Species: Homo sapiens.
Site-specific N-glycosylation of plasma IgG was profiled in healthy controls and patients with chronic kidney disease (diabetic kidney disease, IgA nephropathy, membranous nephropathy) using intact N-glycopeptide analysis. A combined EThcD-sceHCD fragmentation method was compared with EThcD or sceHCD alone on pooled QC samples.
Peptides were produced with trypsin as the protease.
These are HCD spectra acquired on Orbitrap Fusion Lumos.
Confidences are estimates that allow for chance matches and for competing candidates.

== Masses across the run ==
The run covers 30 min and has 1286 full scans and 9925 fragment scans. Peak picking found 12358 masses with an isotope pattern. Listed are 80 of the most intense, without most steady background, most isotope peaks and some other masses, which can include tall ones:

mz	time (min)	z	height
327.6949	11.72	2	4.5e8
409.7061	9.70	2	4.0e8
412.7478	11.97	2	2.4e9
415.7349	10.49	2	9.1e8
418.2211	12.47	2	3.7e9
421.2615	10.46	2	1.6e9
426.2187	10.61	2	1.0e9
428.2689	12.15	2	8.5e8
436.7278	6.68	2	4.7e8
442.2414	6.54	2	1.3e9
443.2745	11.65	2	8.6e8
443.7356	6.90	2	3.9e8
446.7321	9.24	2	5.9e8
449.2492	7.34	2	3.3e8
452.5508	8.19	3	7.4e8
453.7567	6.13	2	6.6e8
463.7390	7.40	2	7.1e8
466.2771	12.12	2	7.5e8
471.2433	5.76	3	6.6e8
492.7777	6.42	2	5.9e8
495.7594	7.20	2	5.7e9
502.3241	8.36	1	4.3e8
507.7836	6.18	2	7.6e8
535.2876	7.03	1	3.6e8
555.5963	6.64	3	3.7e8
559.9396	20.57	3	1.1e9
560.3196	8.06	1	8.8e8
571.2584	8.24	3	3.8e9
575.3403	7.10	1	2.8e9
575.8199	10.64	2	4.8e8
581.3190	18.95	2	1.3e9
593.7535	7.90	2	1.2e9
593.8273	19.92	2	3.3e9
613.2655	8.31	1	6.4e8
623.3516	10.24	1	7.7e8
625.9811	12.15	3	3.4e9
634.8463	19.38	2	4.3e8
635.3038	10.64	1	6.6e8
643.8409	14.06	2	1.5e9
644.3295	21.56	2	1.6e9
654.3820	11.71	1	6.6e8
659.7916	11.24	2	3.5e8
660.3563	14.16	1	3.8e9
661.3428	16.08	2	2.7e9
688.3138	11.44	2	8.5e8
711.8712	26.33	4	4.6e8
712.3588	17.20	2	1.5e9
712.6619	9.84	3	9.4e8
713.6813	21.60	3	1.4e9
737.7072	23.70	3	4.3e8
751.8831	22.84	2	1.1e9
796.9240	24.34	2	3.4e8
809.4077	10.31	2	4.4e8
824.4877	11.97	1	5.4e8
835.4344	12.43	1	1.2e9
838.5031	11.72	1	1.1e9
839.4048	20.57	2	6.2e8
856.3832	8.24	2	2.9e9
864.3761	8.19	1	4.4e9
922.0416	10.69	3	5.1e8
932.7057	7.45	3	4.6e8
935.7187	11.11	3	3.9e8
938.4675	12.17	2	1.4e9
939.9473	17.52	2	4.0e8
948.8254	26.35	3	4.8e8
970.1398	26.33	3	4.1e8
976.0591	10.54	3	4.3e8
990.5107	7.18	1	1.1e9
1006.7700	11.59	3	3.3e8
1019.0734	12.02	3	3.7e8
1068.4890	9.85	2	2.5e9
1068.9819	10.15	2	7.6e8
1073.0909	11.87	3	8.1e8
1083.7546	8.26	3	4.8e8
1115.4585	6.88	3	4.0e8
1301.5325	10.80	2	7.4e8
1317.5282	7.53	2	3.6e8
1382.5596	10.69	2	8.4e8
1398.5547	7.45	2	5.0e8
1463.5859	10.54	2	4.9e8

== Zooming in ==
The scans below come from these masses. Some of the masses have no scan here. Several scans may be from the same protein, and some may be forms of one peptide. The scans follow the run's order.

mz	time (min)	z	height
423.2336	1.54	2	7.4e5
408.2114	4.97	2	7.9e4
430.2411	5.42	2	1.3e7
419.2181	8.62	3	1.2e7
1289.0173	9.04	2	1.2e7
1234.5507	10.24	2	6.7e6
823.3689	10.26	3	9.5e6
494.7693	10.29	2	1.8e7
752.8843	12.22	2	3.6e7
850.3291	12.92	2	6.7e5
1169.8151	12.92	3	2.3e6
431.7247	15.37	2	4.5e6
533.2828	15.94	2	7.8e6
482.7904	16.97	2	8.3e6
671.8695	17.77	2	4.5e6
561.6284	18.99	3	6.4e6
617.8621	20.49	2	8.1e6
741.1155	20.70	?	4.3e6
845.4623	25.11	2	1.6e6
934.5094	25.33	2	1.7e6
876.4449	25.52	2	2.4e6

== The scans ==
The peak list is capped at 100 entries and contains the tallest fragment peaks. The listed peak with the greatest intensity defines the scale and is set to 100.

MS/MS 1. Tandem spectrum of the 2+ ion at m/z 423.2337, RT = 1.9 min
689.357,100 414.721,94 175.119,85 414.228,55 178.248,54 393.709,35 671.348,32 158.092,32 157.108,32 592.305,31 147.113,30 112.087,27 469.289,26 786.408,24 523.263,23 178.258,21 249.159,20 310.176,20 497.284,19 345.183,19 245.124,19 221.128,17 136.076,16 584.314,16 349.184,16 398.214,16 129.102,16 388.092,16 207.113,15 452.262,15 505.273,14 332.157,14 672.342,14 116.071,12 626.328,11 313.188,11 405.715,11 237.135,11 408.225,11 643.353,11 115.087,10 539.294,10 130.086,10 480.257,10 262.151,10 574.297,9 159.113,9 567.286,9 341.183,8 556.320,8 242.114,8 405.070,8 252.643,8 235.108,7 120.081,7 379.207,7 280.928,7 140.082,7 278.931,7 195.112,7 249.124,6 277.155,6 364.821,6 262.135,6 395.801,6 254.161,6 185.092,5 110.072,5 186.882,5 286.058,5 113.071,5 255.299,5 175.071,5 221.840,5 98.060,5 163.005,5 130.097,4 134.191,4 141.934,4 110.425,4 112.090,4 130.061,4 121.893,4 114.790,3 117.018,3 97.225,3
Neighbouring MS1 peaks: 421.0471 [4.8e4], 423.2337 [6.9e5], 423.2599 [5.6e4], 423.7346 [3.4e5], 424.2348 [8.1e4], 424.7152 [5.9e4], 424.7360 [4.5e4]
Assignment: RPDKSSR (0.90)
Assigned peaks: 175.119 y1, 262.151 y2, 349.184 y3, 592.305 y5, 689.357 y6, 345.183 y6++, 254.161 b2, 497.284 b4, 584.314 b5, 671.348 b6, 157.108 y1-H2O, 158.092 y1-NH3, 245.124 y2-NH3, 332.157 y3-NH3, 574.297 y5-H2O, 237.135 b2-NH3, 480.257 b4-NH3, 567.286 b5-NH3, 469.289 a4, 556.320 a5, 643.353 a6, 414.228 precursor-H2O++, 414.721 precursor-NH3++, 175.071 internal SS, 341.183 internal PDK, 112.087 imm. R-NH3

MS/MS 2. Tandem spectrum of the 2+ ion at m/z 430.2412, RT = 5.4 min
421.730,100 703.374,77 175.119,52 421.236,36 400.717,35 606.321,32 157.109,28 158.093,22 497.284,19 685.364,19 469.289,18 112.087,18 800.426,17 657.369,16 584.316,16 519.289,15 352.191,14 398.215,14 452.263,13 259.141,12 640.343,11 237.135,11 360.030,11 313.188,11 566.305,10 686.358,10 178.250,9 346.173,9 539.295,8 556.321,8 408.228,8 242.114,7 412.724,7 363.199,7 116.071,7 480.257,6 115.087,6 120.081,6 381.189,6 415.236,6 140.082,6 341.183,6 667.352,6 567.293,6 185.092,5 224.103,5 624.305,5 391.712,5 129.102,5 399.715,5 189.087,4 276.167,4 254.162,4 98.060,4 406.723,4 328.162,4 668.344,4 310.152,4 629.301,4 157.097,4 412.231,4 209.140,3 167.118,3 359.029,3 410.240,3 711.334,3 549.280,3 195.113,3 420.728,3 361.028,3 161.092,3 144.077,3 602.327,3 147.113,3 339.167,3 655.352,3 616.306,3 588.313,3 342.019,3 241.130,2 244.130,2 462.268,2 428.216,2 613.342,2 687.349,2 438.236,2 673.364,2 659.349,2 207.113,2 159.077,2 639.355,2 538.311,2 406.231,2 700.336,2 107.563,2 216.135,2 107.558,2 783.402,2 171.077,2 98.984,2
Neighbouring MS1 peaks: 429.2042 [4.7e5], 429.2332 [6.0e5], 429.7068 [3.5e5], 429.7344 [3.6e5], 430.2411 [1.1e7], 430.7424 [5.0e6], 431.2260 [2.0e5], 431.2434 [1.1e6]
Assignment: no confident match

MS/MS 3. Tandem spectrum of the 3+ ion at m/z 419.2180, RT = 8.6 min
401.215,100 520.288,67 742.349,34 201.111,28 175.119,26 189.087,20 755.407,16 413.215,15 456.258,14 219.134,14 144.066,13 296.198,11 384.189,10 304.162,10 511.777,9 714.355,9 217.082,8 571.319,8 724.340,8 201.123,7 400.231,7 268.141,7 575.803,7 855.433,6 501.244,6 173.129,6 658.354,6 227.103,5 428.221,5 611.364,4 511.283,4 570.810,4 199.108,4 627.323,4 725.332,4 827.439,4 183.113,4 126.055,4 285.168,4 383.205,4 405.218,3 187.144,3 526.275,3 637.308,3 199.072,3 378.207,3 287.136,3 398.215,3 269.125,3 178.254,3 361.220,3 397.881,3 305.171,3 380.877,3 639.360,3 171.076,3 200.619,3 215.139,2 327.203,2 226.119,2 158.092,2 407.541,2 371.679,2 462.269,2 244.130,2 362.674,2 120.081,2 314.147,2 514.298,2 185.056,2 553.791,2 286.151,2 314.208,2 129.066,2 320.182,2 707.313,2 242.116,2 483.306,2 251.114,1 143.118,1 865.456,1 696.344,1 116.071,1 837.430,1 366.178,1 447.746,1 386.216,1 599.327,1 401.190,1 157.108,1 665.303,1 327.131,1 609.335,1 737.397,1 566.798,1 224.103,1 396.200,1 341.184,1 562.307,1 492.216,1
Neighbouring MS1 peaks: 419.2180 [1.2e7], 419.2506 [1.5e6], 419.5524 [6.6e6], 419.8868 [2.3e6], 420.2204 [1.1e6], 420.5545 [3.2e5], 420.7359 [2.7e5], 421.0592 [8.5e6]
Assignment: unknown

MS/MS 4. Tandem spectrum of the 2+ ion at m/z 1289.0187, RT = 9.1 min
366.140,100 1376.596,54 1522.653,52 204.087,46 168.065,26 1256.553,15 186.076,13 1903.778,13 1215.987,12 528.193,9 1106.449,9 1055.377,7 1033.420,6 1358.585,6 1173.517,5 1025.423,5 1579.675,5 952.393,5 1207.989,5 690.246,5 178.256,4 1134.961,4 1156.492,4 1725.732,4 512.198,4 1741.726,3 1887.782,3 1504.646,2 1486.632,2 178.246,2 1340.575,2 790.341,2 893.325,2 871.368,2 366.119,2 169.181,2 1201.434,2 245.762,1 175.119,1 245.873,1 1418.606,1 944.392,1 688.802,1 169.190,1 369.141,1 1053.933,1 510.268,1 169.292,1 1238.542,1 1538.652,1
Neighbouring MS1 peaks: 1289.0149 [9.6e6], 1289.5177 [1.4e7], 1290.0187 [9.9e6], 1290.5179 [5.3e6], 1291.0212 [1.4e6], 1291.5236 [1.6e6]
Assignment: EEQFNSTFR carrying about 1420 Da of N-glycan of unsettled composition (0.90)
Assigned peaks: 175.119 y1, 510.268 y4, 369.141 b3-H2O, 168.065 HexNAc-2H2O, 186.076 HexNAc-H2O, 204.087 HexNAc, 366.140 HexHexNAc, 528.193 Hex2HexNAc, 944.392 Y4++, 1025.423 Y5++, 1725.732 Y3, 1887.782 Y4

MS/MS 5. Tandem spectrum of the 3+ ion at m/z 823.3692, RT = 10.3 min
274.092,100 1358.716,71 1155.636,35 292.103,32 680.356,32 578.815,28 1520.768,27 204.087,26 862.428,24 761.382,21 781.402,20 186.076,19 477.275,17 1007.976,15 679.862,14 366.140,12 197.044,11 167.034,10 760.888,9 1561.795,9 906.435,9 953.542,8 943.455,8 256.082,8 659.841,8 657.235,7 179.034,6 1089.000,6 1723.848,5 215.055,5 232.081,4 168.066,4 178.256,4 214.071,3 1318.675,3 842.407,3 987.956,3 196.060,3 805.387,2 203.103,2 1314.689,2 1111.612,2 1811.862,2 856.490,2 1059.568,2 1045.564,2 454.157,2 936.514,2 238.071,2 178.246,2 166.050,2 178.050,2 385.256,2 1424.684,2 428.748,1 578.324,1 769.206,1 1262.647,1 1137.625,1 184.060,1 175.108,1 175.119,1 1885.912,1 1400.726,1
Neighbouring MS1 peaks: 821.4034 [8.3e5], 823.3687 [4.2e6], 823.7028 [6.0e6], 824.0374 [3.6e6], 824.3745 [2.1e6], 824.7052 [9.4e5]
Assignment: TTPPTTATPIR, carrying O-linked sugar of composition HexNAc2Hex2NeuAc2 (+1312.455 Da) at an undetermined site (0.90)
Assigned peaks: 175.119 y1, 385.256 y3, 856.490 y8, 428.748 y8++, 953.542 y9, 477.275 y9++, 203.103 b2, 936.514 y9-NH3, 175.108 a2, 168.066 HexNAc-2H2O, 186.076 HexNAc-H2O, 204.087 HexNAc, 274.092 NeuAc-H2O, 292.103 NeuAc, 366.140 HexHexNAc, 578.324 Y0++, 657.235 HexHexNAcNeuAc, 679.862 Y1++, 1155.636 Y0, 1358.716 Y1

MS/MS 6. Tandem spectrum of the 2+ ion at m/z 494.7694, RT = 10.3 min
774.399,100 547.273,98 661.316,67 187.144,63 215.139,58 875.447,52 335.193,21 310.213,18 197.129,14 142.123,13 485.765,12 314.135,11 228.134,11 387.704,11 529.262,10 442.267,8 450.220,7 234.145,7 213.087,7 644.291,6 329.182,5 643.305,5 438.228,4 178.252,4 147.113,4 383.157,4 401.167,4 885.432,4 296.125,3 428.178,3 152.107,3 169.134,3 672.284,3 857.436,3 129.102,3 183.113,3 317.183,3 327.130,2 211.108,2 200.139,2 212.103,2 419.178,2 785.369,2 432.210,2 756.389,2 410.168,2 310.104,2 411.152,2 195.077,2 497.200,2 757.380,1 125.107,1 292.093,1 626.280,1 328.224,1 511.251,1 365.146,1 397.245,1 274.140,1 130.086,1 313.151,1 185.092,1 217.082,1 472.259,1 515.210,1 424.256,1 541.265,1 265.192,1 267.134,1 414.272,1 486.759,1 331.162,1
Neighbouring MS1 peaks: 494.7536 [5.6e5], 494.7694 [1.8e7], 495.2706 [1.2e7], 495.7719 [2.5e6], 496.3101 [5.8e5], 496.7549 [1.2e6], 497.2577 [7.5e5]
Assignment: ITINPDTSK (0.99)
Assigned peaks: 147.113 y1, 234.145 y2, 335.193 y3, 450.220 y4, 547.273 y5, 274.140 y5++, 661.316 y6, 331.162 y6++, 774.399 y7, 387.704 y7++, 875.447 y8, 438.228 y8++, 215.139 b2, 328.224 b3, 442.267 b4, 129.102 y1-H2O, 130.086 y1-NH3, 317.183 y3-H2O, 432.210 y4-H2O, 529.262 y5-H2O, 643.305 y6-H2O, 644.291 y6-NH3, 756.389 y7-H2O, 757.380 y7-NH3, 857.436 y8-H2O, 197.129 b2-H2O, 310.213 b3-H2O, 424.256 b4-H2O, 187.144 a2, 414.272 a4, 485.765 precursor-H2O++, 185.092 internal PD-CO, 200.139 internal IN-CO, 212.103 internal NP, 213.087 internal PD, 217.082 internal DT, 228.134 internal IN, 296.125 internal PDT-H2O, 314.135 internal PDT, 327.130 internal NPD, 329.182 internal TIN, 401.167 internal PDTS, 428.178 internal NPDT

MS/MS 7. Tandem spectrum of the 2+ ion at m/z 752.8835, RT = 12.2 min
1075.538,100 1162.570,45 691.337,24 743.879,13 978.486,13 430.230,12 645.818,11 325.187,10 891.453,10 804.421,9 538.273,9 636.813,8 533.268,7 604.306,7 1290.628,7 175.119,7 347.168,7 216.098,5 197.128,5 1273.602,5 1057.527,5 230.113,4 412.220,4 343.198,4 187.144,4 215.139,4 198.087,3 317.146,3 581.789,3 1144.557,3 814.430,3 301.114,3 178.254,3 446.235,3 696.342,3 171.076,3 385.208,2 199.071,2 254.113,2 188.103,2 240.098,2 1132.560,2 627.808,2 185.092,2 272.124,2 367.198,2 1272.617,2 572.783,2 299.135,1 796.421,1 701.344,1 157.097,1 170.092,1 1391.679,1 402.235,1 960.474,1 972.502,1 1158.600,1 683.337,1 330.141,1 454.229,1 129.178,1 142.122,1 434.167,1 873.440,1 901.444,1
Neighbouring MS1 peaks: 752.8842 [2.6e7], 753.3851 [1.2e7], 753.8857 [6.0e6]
Assignment: LTQSPSSLSASVGDR (0.99)
Assigned peaks: 175.119 y1, 347.168 y3, 446.235 y4, 533.268 y5, 604.306 y6, 691.337 y7, 804.421 y8, 891.453 y9, 978.486 y10, 1075.538 y11, 538.273 y11++, 1162.570 y12, 581.789 y12++, 1290.628 y13, 645.818 y13++, 1391.679 y14, 696.342 y14++, 215.139 b2, 343.198 b3, 430.230 b4, 701.344 b7, 814.430 b8, 972.502 b10, 1158.600 b12, 330.141 y3-NH3, 873.440 y9-H2O, 960.474 y10-H2O, 1057.527 y11-H2O, 1144.557 y12-H2O, 572.783 y12-H2O++, 1272.617 y13-H2O, 1273.602 y13-NH3, 636.813 y13-H2O++, 197.128 b2-H2O, 325.187 b3-H2O, 412.220 b4-H2O, 683.337 b7-H2O, 796.421 b8-H2O, 187.144 a2, 402.235 a4, 743.879 precursor-H2O++, 157.097 internal VG, 185.092 internal SP, 188.103 internal QS-CO, 198.087 internal QS-H2O, 216.098 internal QS, 230.113 internal TQ, 254.113 internal SPS-H2O, 272.124 internal SPS, 299.135 internal TQS-H2O, 317.146 internal TQS, 385.208 internal PSSL

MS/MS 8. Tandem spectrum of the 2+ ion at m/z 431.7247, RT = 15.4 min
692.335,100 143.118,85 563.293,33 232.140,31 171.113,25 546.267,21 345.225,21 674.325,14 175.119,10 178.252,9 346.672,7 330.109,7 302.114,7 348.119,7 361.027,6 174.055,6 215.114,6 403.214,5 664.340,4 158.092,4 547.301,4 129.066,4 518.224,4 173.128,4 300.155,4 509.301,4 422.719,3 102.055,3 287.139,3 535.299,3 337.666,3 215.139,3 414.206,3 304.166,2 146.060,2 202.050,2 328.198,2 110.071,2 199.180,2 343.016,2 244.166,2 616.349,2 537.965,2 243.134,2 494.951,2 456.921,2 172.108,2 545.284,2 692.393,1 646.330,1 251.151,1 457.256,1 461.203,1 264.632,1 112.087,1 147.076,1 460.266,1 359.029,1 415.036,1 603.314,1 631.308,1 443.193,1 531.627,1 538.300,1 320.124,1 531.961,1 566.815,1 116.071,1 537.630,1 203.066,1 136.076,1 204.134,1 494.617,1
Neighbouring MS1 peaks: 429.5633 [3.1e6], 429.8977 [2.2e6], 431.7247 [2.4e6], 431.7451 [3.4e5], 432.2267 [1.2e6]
Assignment: GLEW(+31.99)IGR (0.90)
Assigned peaks: 175.119 y1, 232.140 y2, 345.225 y3, 563.293 y4, 692.335 y5, 346.672 y5++, 403.214 y6++, 171.113 b2, 300.155 b3, 518.224 b4, 631.308 b5, 158.092 y1-NH3, 215.114 y2-NH3, 328.198 y3-NH3, 545.284 y4-H2O, 546.267 y4-NH3, 674.325 y5-H2O, 337.666 y5-H2O++, 143.118 a2, 603.314 a5, 422.719 precursor-H2O++, 215.139 internal LE-CO, 243.134 internal LE, 320.124 internal EW(+31.99)-CO, 330.109 internal EW(+31.99)-H2O, 348.119 internal EW(+31.99), 443.193 internal LEW(+31.99)-H2O, 461.203 internal LEW(+31.99), 102.055 imm. E, 112.087 imm. R-NH3

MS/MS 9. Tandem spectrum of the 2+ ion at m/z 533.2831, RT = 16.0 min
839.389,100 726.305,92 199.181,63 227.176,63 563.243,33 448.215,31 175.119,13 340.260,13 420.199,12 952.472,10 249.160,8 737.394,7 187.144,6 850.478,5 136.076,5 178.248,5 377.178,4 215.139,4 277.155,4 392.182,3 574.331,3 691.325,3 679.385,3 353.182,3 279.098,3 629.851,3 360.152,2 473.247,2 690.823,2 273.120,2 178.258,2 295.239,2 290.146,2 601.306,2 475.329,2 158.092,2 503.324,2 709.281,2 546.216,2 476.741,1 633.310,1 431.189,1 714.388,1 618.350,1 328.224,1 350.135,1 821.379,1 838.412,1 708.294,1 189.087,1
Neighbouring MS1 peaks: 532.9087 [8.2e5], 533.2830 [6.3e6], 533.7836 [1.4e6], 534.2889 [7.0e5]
Assignment: LLIYDASS(+27.99)R (0.90)
Assigned peaks: 175.119 y1, 290.146 y2, 377.178 y3, 448.215 y4, 563.243 y5, 726.305 y6, 839.389 y7, 420.199 y7++, 952.472 y8, 476.741 y8++, 227.176 b2, 340.260 b3, 503.324 b4, 618.350 b5, 158.092 y1-NH3, 273.120 y2-NH3, 360.152 y3-NH3, 431.189 y4-NH3, 546.216 y5-NH3, 708.294 y6-H2O, 709.281 y6-NH3, 821.379 y7-H2O, 199.181 a2, 475.329 a4, 249.160 internal IY-CO, 277.155 internal IY, 279.098 internal YD, 350.135 internal YDA, 392.182 internal IYD, 136.076 imm. Y

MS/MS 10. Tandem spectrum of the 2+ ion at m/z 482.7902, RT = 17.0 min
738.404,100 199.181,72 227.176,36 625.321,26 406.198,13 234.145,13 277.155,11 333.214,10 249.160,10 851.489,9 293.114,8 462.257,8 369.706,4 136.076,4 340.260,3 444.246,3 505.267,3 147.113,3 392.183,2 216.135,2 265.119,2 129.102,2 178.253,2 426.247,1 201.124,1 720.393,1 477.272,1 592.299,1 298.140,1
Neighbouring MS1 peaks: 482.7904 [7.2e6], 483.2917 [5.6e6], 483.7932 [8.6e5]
Assignment: LLIYAASTL (0.90)
Assigned peaks: 462.257 y5, 625.321 y6, 738.404 y7, 851.489 y8, 227.176 b2, 340.260 b3, 444.246 y5-H2O, 720.393 y7-H2O, 199.181 a2, 249.160 internal IY-CO, 277.155 internal IY, 136.076 imm. Y

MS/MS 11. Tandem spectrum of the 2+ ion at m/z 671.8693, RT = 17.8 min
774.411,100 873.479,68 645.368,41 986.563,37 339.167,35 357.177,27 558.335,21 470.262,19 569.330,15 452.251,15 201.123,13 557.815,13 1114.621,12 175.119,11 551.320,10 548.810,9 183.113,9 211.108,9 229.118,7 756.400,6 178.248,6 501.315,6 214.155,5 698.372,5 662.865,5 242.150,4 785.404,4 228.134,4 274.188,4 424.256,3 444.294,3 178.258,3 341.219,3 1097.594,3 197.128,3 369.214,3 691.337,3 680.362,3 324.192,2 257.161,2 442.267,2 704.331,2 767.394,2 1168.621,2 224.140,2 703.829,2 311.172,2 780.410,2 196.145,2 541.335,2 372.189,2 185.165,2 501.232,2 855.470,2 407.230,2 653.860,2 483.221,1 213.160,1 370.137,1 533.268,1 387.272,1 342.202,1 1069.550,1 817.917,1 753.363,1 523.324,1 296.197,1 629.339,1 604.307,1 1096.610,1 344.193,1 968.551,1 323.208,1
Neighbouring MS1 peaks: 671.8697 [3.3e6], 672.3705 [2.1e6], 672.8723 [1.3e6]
Assignment: EVQLVETGGGLIQ (0.75)
Assigned peaks: 645.368 y7, 774.411 y8, 873.479 y9, 986.563 y10, 1114.621 y11, 229.118 b2, 357.177 b3, 470.262 b4, 569.330 b5, 698.372 b6, 242.150 y2-H2O, 756.400 y8-H2O, 855.470 y9-H2O, 968.551 y10-H2O, 1096.610 y11-H2O, 1097.594 y11-NH3, 211.108 b2-H2O, 339.167 b3-H2O, 452.251 b4-H2O, 551.320 b5-H2O, 680.362 b6-H2O, 201.123 a2, 442.267 a4, 541.335 a5, 662.865 precursor-H2O++, 185.165 internal LV-CO, 213.160 internal LV, 228.134 internal VQ, 324.192 internal LVE-H2O, 341.219 internal VQL, 342.202 internal LVE

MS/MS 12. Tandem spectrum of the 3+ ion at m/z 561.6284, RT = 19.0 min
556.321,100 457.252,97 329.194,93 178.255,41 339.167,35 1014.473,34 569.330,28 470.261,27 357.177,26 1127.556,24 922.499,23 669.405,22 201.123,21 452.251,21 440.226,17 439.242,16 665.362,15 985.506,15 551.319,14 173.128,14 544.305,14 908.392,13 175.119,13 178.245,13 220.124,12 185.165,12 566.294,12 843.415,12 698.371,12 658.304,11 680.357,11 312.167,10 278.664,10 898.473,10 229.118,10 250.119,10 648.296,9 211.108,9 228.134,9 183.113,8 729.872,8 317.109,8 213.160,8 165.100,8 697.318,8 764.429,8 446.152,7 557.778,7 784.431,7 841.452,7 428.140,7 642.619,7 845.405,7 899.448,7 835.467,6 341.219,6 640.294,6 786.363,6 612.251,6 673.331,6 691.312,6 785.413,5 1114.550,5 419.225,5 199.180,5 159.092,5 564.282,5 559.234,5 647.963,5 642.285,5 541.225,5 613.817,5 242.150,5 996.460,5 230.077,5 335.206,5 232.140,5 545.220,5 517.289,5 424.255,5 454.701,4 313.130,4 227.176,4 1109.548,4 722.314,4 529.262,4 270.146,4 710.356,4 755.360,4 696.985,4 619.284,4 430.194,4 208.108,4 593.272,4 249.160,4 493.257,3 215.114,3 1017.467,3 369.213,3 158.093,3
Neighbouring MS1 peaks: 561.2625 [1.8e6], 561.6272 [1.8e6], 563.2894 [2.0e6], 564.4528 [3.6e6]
Assignment: EVKLEES(+27.99)GGGLVQPGR (0.80); alternatively EVK(+27.99)LEESGGGLVQPGR (0.05)
Too few site-determining ions to place the modification firmly.
Assigned peaks (top candidate): 175.119 y1, 232.140 y2, 329.194 y3, 165.100 y3++, 457.252 y4, 556.321 y5, 278.664 y5++, 669.405 y6, 335.206 y6++, 229.118 b2, 843.415 b7, 1014.473 b10, 1127.556 b11, 564.282 b11++, 613.817 b12++, 158.093 y1-NH3, 215.114 y2-NH3, 312.167 y3-NH3, 439.242 y4-H2O, 440.226 y4-NH3, 211.108 b2-H2O, 996.460 b10-H2O, 1109.548 b11-H2O, 201.123 a2, 185.165 internal LV-CO, 213.160 internal LV, 228.134 internal VQ, 230.077 internal S(+27.99)GG, 341.219 internal LVQ

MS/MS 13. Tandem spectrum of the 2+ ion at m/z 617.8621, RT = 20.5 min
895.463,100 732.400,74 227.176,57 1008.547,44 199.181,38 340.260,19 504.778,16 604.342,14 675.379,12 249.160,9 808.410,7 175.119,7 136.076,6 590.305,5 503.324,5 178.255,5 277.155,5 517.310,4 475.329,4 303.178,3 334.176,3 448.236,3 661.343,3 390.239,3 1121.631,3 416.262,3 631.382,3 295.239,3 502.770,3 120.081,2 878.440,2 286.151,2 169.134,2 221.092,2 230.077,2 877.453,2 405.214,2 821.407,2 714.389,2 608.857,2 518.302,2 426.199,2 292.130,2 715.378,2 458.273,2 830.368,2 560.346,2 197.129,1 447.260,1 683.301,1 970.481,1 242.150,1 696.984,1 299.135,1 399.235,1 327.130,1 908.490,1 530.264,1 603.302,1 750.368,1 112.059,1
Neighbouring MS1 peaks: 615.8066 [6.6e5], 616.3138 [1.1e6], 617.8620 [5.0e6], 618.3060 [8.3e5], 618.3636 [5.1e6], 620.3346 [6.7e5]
Assignment: LLIYGASIRATG (0.99)
Assigned peaks: 517.310 y5, 604.342 y6, 675.379 y7, 732.400 y8, 895.463 y9, 448.236 y9++, 1008.547 y10, 504.778 y10++, 1121.631 y11, 227.176 b2, 340.260 b3, 503.324 b4, 560.346 b5, 631.382 b6, 714.389 y8-H2O, 715.378 y8-NH3, 877.453 y9-H2O, 878.440 y9-NH3, 199.181 a2, 475.329 a4, 608.857 precursor-H2O++, 221.092 internal YG, 249.160 internal IY-CO, 277.155 internal IY, 292.130 internal YGA, 334.176 internal IYG, 390.239 internal LIY, 405.214 internal IYGA, 447.260 internal LIYG, 136.076 imm. Y

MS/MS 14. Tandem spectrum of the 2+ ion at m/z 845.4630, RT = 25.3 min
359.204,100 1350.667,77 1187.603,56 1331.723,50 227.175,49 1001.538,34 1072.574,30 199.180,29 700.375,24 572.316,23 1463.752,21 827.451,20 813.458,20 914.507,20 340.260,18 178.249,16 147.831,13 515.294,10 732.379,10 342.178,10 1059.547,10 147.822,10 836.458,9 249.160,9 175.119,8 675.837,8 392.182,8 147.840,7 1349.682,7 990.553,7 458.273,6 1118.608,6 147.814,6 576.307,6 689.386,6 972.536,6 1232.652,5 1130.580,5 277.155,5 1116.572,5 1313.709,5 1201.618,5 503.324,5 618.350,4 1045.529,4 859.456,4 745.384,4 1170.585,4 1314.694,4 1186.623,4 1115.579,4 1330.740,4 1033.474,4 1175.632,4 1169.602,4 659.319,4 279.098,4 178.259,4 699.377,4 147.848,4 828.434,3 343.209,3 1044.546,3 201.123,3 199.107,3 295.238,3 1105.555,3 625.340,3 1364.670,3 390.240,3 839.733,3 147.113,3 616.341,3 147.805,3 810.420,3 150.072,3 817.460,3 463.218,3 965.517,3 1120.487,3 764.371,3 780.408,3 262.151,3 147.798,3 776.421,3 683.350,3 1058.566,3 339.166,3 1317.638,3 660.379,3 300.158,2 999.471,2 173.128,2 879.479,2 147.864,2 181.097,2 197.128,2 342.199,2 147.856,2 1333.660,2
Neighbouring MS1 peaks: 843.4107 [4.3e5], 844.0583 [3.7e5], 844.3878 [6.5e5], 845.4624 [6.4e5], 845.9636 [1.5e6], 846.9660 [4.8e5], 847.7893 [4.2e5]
Assignment: LLIYAAS(+27.99)SLQSGVPSR (0.40); alternatively LLIYAASS(+27.99)LQSGVPSR (0.25); alternatively LLIYAASSLQS(+27.99)GVPSR (0.20)
Too few site-determining ions to place the modification firmly.
Assigned peaks (top candidate): 175.119 y1, 262.151 y2, 359.204 y3, 458.273 y4, 515.294 y5, 1045.529 y10, 1116.572 y11, 1187.603 y12, 1350.667 y13, 675.837 y13++, 1463.752 y14, 732.379 y14++, 227.175 b2, 340.260 b3, 503.324 b4, 1175.632 b11, 1232.652 b12, 1331.723 b13, 342.178 y3-NH3, 1169.602 y12-H2O, 1170.585 y12-NH3, 780.408 y15-NH3++, 1313.709 b13-H2O, 1314.694 b13-NH3, 199.180 a2, 836.458 precursor-H2O++, 173.128 internal SL-CO, 197.128 internal VP, 201.123 internal SL, 249.160 internal IY-CO, 277.155 internal IY, 390.240 internal LIY

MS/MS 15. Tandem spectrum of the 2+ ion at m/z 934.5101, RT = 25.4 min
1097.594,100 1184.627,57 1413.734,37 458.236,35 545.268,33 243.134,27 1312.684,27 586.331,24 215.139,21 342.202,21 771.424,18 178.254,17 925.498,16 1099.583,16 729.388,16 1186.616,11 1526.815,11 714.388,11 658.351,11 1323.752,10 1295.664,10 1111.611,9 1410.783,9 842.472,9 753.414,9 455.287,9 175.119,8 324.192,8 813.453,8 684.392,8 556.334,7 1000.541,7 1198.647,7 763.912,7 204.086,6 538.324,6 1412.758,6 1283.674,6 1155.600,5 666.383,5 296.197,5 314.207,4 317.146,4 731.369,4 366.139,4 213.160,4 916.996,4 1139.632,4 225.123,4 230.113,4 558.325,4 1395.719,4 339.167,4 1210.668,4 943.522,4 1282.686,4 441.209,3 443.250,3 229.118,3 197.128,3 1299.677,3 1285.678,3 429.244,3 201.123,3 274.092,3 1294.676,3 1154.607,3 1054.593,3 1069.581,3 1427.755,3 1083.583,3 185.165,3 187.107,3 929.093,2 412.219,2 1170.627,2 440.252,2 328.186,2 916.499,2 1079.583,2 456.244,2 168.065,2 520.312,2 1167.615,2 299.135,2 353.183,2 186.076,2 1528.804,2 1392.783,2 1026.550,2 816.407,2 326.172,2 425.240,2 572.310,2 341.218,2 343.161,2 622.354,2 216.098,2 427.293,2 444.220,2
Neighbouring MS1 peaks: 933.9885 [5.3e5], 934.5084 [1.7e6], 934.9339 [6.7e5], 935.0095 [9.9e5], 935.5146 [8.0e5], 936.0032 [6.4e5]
Assignment: EVKVVESGGGLVQPGGSLR (0.75)
Assigned peaks: 175.119 y1, 586.331 y6, 714.388 y7, 813.453 y8, 1184.627 y13, 1412.758 y15, 229.118 b2, 684.392 b6, 771.424 b7, 1167.615 y13-NH3, 1295.664 y14-H2O, 1395.719 y15-NH3, 538.324 b5-NH3, 666.383 b6-H2O, 753.414 b7-H2O, 201.123 a2, 299.135 internal PGGS, 328.186 internal VVE, 341.218 internal LVQ, 412.219 internal PGGSL

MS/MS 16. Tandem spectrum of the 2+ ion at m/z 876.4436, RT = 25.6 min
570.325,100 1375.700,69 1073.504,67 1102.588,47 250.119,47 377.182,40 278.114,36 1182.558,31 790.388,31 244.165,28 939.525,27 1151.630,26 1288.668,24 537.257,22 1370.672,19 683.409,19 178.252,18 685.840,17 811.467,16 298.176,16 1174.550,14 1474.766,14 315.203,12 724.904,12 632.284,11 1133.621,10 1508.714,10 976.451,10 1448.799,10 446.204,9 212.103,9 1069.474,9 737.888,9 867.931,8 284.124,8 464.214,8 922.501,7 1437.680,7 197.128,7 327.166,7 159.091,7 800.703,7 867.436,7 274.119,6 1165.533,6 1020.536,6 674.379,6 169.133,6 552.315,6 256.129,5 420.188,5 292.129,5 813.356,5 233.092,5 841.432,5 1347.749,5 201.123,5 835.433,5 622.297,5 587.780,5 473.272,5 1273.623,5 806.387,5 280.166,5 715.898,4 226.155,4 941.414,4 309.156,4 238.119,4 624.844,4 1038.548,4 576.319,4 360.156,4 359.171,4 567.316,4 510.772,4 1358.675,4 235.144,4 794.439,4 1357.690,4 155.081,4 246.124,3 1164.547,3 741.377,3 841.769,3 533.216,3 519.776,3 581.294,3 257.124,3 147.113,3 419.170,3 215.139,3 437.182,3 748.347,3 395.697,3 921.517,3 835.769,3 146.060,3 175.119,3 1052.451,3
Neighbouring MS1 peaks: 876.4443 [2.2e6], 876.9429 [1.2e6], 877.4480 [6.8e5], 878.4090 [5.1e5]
Assignment: NYVSWYQQLPGTAPK (0.99)
Assigned peaks: 147.113 y1, 244.165 y2, 315.203 y3, 473.272 y5, 570.325 y6, 683.409 y7, 811.467 y8, 939.525 y9, 1102.588 y10, 1288.668 y11, 1375.700 y12, 1474.766 y13, 737.888 y13++, 278.114 b2, 377.182 b3, 464.214 b4, 813.356 b6, 941.414 b7, 1069.474 b8, 1182.558 b9, 1437.680 b12, 1508.714 b13, 226.155 y2-H2O, 298.176 y3-NH3, 552.315 y6-H2O, 794.439 y8-NH3, 921.517 y9-H2O, 922.501 y9-NH3, 1357.690 y12-H2O, 1358.675 y12-NH3, 359.171 b3-H2O, 360.156 b3-NH3, 446.204 b4-H2O, 632.284 b5-H2O, 1052.451 b8-NH3, 1164.547 b9-H2O, 1165.533 b9-NH3, 250.119 a2, 867.436 precursor-H2O++, 867.931 precursor-NH3++, 155.081 internal PG, 238.119 internal PGT-H2O, 246.124 internal SW-CO, 256.129 internal PGT, 257.124 internal QQ, 274.119 internal SW, 292.129 internal YQ, 327.166 internal PGTA, 419.170 internal SWY-H2O, 420.188 internal YQQ, 437.182 internal SWY, 159.091 imm. W

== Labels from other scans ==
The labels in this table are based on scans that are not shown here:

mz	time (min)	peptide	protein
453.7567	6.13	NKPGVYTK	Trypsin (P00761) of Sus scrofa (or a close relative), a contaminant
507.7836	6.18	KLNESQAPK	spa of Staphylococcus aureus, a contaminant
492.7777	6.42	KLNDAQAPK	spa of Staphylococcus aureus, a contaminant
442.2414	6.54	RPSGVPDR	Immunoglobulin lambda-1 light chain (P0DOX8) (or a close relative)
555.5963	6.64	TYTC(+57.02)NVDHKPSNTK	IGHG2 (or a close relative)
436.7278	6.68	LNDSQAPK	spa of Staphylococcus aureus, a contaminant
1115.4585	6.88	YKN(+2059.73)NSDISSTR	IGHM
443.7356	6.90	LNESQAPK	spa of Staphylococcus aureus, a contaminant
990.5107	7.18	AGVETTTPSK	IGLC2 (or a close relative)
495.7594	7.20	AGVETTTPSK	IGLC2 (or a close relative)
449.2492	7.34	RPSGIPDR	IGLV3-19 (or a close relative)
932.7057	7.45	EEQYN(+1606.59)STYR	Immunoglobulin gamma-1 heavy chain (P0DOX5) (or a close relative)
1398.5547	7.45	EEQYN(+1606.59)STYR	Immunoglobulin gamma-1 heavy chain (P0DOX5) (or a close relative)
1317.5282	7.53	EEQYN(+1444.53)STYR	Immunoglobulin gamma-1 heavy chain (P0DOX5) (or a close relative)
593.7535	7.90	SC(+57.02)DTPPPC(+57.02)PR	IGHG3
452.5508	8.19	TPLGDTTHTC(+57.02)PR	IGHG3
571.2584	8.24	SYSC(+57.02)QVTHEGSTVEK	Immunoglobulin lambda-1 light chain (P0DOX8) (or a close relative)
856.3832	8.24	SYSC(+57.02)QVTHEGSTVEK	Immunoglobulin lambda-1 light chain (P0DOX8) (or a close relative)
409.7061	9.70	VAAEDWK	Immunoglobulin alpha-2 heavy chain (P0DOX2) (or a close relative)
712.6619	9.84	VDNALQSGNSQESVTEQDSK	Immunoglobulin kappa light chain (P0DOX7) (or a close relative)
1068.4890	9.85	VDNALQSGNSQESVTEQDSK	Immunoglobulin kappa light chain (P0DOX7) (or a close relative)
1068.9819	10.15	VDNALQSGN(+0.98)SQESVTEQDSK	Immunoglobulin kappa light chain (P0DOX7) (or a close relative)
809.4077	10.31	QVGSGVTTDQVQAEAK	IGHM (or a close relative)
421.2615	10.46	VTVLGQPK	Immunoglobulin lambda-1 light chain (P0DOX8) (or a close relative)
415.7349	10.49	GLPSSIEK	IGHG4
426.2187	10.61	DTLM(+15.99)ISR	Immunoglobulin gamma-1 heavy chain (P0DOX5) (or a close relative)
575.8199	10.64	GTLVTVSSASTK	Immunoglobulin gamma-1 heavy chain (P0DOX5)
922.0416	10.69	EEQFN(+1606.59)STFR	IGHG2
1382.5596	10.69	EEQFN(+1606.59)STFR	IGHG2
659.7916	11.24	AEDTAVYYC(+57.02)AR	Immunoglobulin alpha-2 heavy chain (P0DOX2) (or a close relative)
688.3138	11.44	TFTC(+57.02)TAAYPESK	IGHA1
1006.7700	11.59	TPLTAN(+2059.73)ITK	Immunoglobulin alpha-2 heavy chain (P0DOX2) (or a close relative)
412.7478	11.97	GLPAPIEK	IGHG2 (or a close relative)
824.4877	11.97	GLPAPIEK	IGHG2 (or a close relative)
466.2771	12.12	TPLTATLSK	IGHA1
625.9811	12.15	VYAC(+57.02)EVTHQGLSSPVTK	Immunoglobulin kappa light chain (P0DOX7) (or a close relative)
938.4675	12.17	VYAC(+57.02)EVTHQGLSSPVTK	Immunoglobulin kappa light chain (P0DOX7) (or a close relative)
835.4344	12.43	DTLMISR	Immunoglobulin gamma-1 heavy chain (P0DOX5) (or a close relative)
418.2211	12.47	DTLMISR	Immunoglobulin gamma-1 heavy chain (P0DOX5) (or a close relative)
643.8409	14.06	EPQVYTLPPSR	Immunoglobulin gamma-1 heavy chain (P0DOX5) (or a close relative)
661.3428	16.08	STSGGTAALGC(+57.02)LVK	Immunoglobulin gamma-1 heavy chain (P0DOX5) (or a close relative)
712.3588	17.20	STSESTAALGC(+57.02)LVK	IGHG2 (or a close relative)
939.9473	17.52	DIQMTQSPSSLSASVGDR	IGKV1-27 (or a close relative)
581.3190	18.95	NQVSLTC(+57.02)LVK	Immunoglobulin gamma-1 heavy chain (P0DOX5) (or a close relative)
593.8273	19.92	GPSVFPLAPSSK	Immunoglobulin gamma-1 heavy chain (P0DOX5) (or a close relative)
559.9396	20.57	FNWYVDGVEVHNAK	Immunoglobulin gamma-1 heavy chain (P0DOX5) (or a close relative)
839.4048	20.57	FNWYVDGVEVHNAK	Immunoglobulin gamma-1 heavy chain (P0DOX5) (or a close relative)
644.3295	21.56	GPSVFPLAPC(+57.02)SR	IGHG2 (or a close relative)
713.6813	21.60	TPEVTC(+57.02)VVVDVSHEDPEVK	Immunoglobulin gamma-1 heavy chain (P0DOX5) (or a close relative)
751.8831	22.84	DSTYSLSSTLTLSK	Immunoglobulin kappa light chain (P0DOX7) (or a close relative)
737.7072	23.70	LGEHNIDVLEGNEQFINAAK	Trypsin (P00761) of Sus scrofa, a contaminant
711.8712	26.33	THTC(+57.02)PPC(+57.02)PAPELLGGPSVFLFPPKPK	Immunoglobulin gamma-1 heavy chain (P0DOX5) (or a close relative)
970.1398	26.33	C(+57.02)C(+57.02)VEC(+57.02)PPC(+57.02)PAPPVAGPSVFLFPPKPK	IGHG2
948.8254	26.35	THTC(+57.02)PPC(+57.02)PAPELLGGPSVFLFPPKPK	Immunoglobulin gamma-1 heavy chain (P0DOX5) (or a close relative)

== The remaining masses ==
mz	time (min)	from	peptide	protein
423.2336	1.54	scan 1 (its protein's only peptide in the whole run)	RPDKSSR	CASP8AP2 (rests on one peptide)
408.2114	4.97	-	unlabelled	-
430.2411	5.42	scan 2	unlabelled	-
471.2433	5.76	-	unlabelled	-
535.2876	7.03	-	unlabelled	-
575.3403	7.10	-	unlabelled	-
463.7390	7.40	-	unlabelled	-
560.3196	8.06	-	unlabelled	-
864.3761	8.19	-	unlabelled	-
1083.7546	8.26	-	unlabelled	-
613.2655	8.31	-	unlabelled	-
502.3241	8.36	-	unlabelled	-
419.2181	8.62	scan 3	unlabelled	-
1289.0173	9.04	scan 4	EEQFNSTFR with an N-glycan of about 1420 Da, composition not settled	IGHG2
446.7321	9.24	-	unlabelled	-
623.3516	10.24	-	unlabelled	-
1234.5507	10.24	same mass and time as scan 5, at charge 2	TTPPTTATPIR plus O-linked sugar of composition HexNAc2Hex2NeuAc2 (+1312.455 Da), site not determined	FN1
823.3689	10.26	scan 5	TTPPTTATPIR + O-linked sugar of composition HexNAc2Hex2NeuAc2 (+1312.455 Da) (site open)	FN1
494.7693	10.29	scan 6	ITINPDTSK	IGHV6-1
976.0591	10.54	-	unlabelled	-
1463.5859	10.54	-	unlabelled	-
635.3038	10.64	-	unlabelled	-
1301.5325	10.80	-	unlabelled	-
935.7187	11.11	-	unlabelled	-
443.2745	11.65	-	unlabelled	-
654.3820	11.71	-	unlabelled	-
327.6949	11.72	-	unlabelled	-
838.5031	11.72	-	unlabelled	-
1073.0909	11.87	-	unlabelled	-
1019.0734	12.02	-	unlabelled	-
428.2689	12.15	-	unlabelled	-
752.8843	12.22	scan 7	LTQSPSSLSASVGDR	IGKV1D-13 (or a close relative)
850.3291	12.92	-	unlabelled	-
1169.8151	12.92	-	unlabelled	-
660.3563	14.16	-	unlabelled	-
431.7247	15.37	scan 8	GLEW(+31.99)IGR	IGHV6-1 (or a close relative)
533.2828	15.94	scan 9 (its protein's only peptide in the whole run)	LLIYDASS(+27.99)R	IGKV3D-20 (rests on one peptide)
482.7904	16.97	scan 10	LLIYAASTL	IGKV1-27 (or a close relative)
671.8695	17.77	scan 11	EVQLVETGGGLIQ (uncertain)	Immunoglobulin alpha-2 heavy chain (P0DOX2) (or a close relative), if the peptide is right
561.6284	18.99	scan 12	EVKLEES(+27.99)GGGLVQPGR (site uncertain)	-
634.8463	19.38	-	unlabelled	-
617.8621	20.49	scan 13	LLIYGASIRATG	IGKV3D-15
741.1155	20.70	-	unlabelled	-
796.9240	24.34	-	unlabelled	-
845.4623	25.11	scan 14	LLIYAAS(+27.99)SLQSGVPSR (site uncertain)	IGKV1-39 (or a close relative)
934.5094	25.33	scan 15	EVKVVESGGGLVQPGGSLR (uncertain)	-
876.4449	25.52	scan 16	NYVSWYQQLPGTAPK	IGLV1-51

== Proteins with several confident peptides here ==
- Scans 6 and 8: 2 peptides of Immunoglobulin heavy variable 6-1 (IGHV6-1, A0A0B4J1U7). These scans cover residues 66-72 and 91-99 of its 121 residues. 1 of the peptides could also come from a close relative.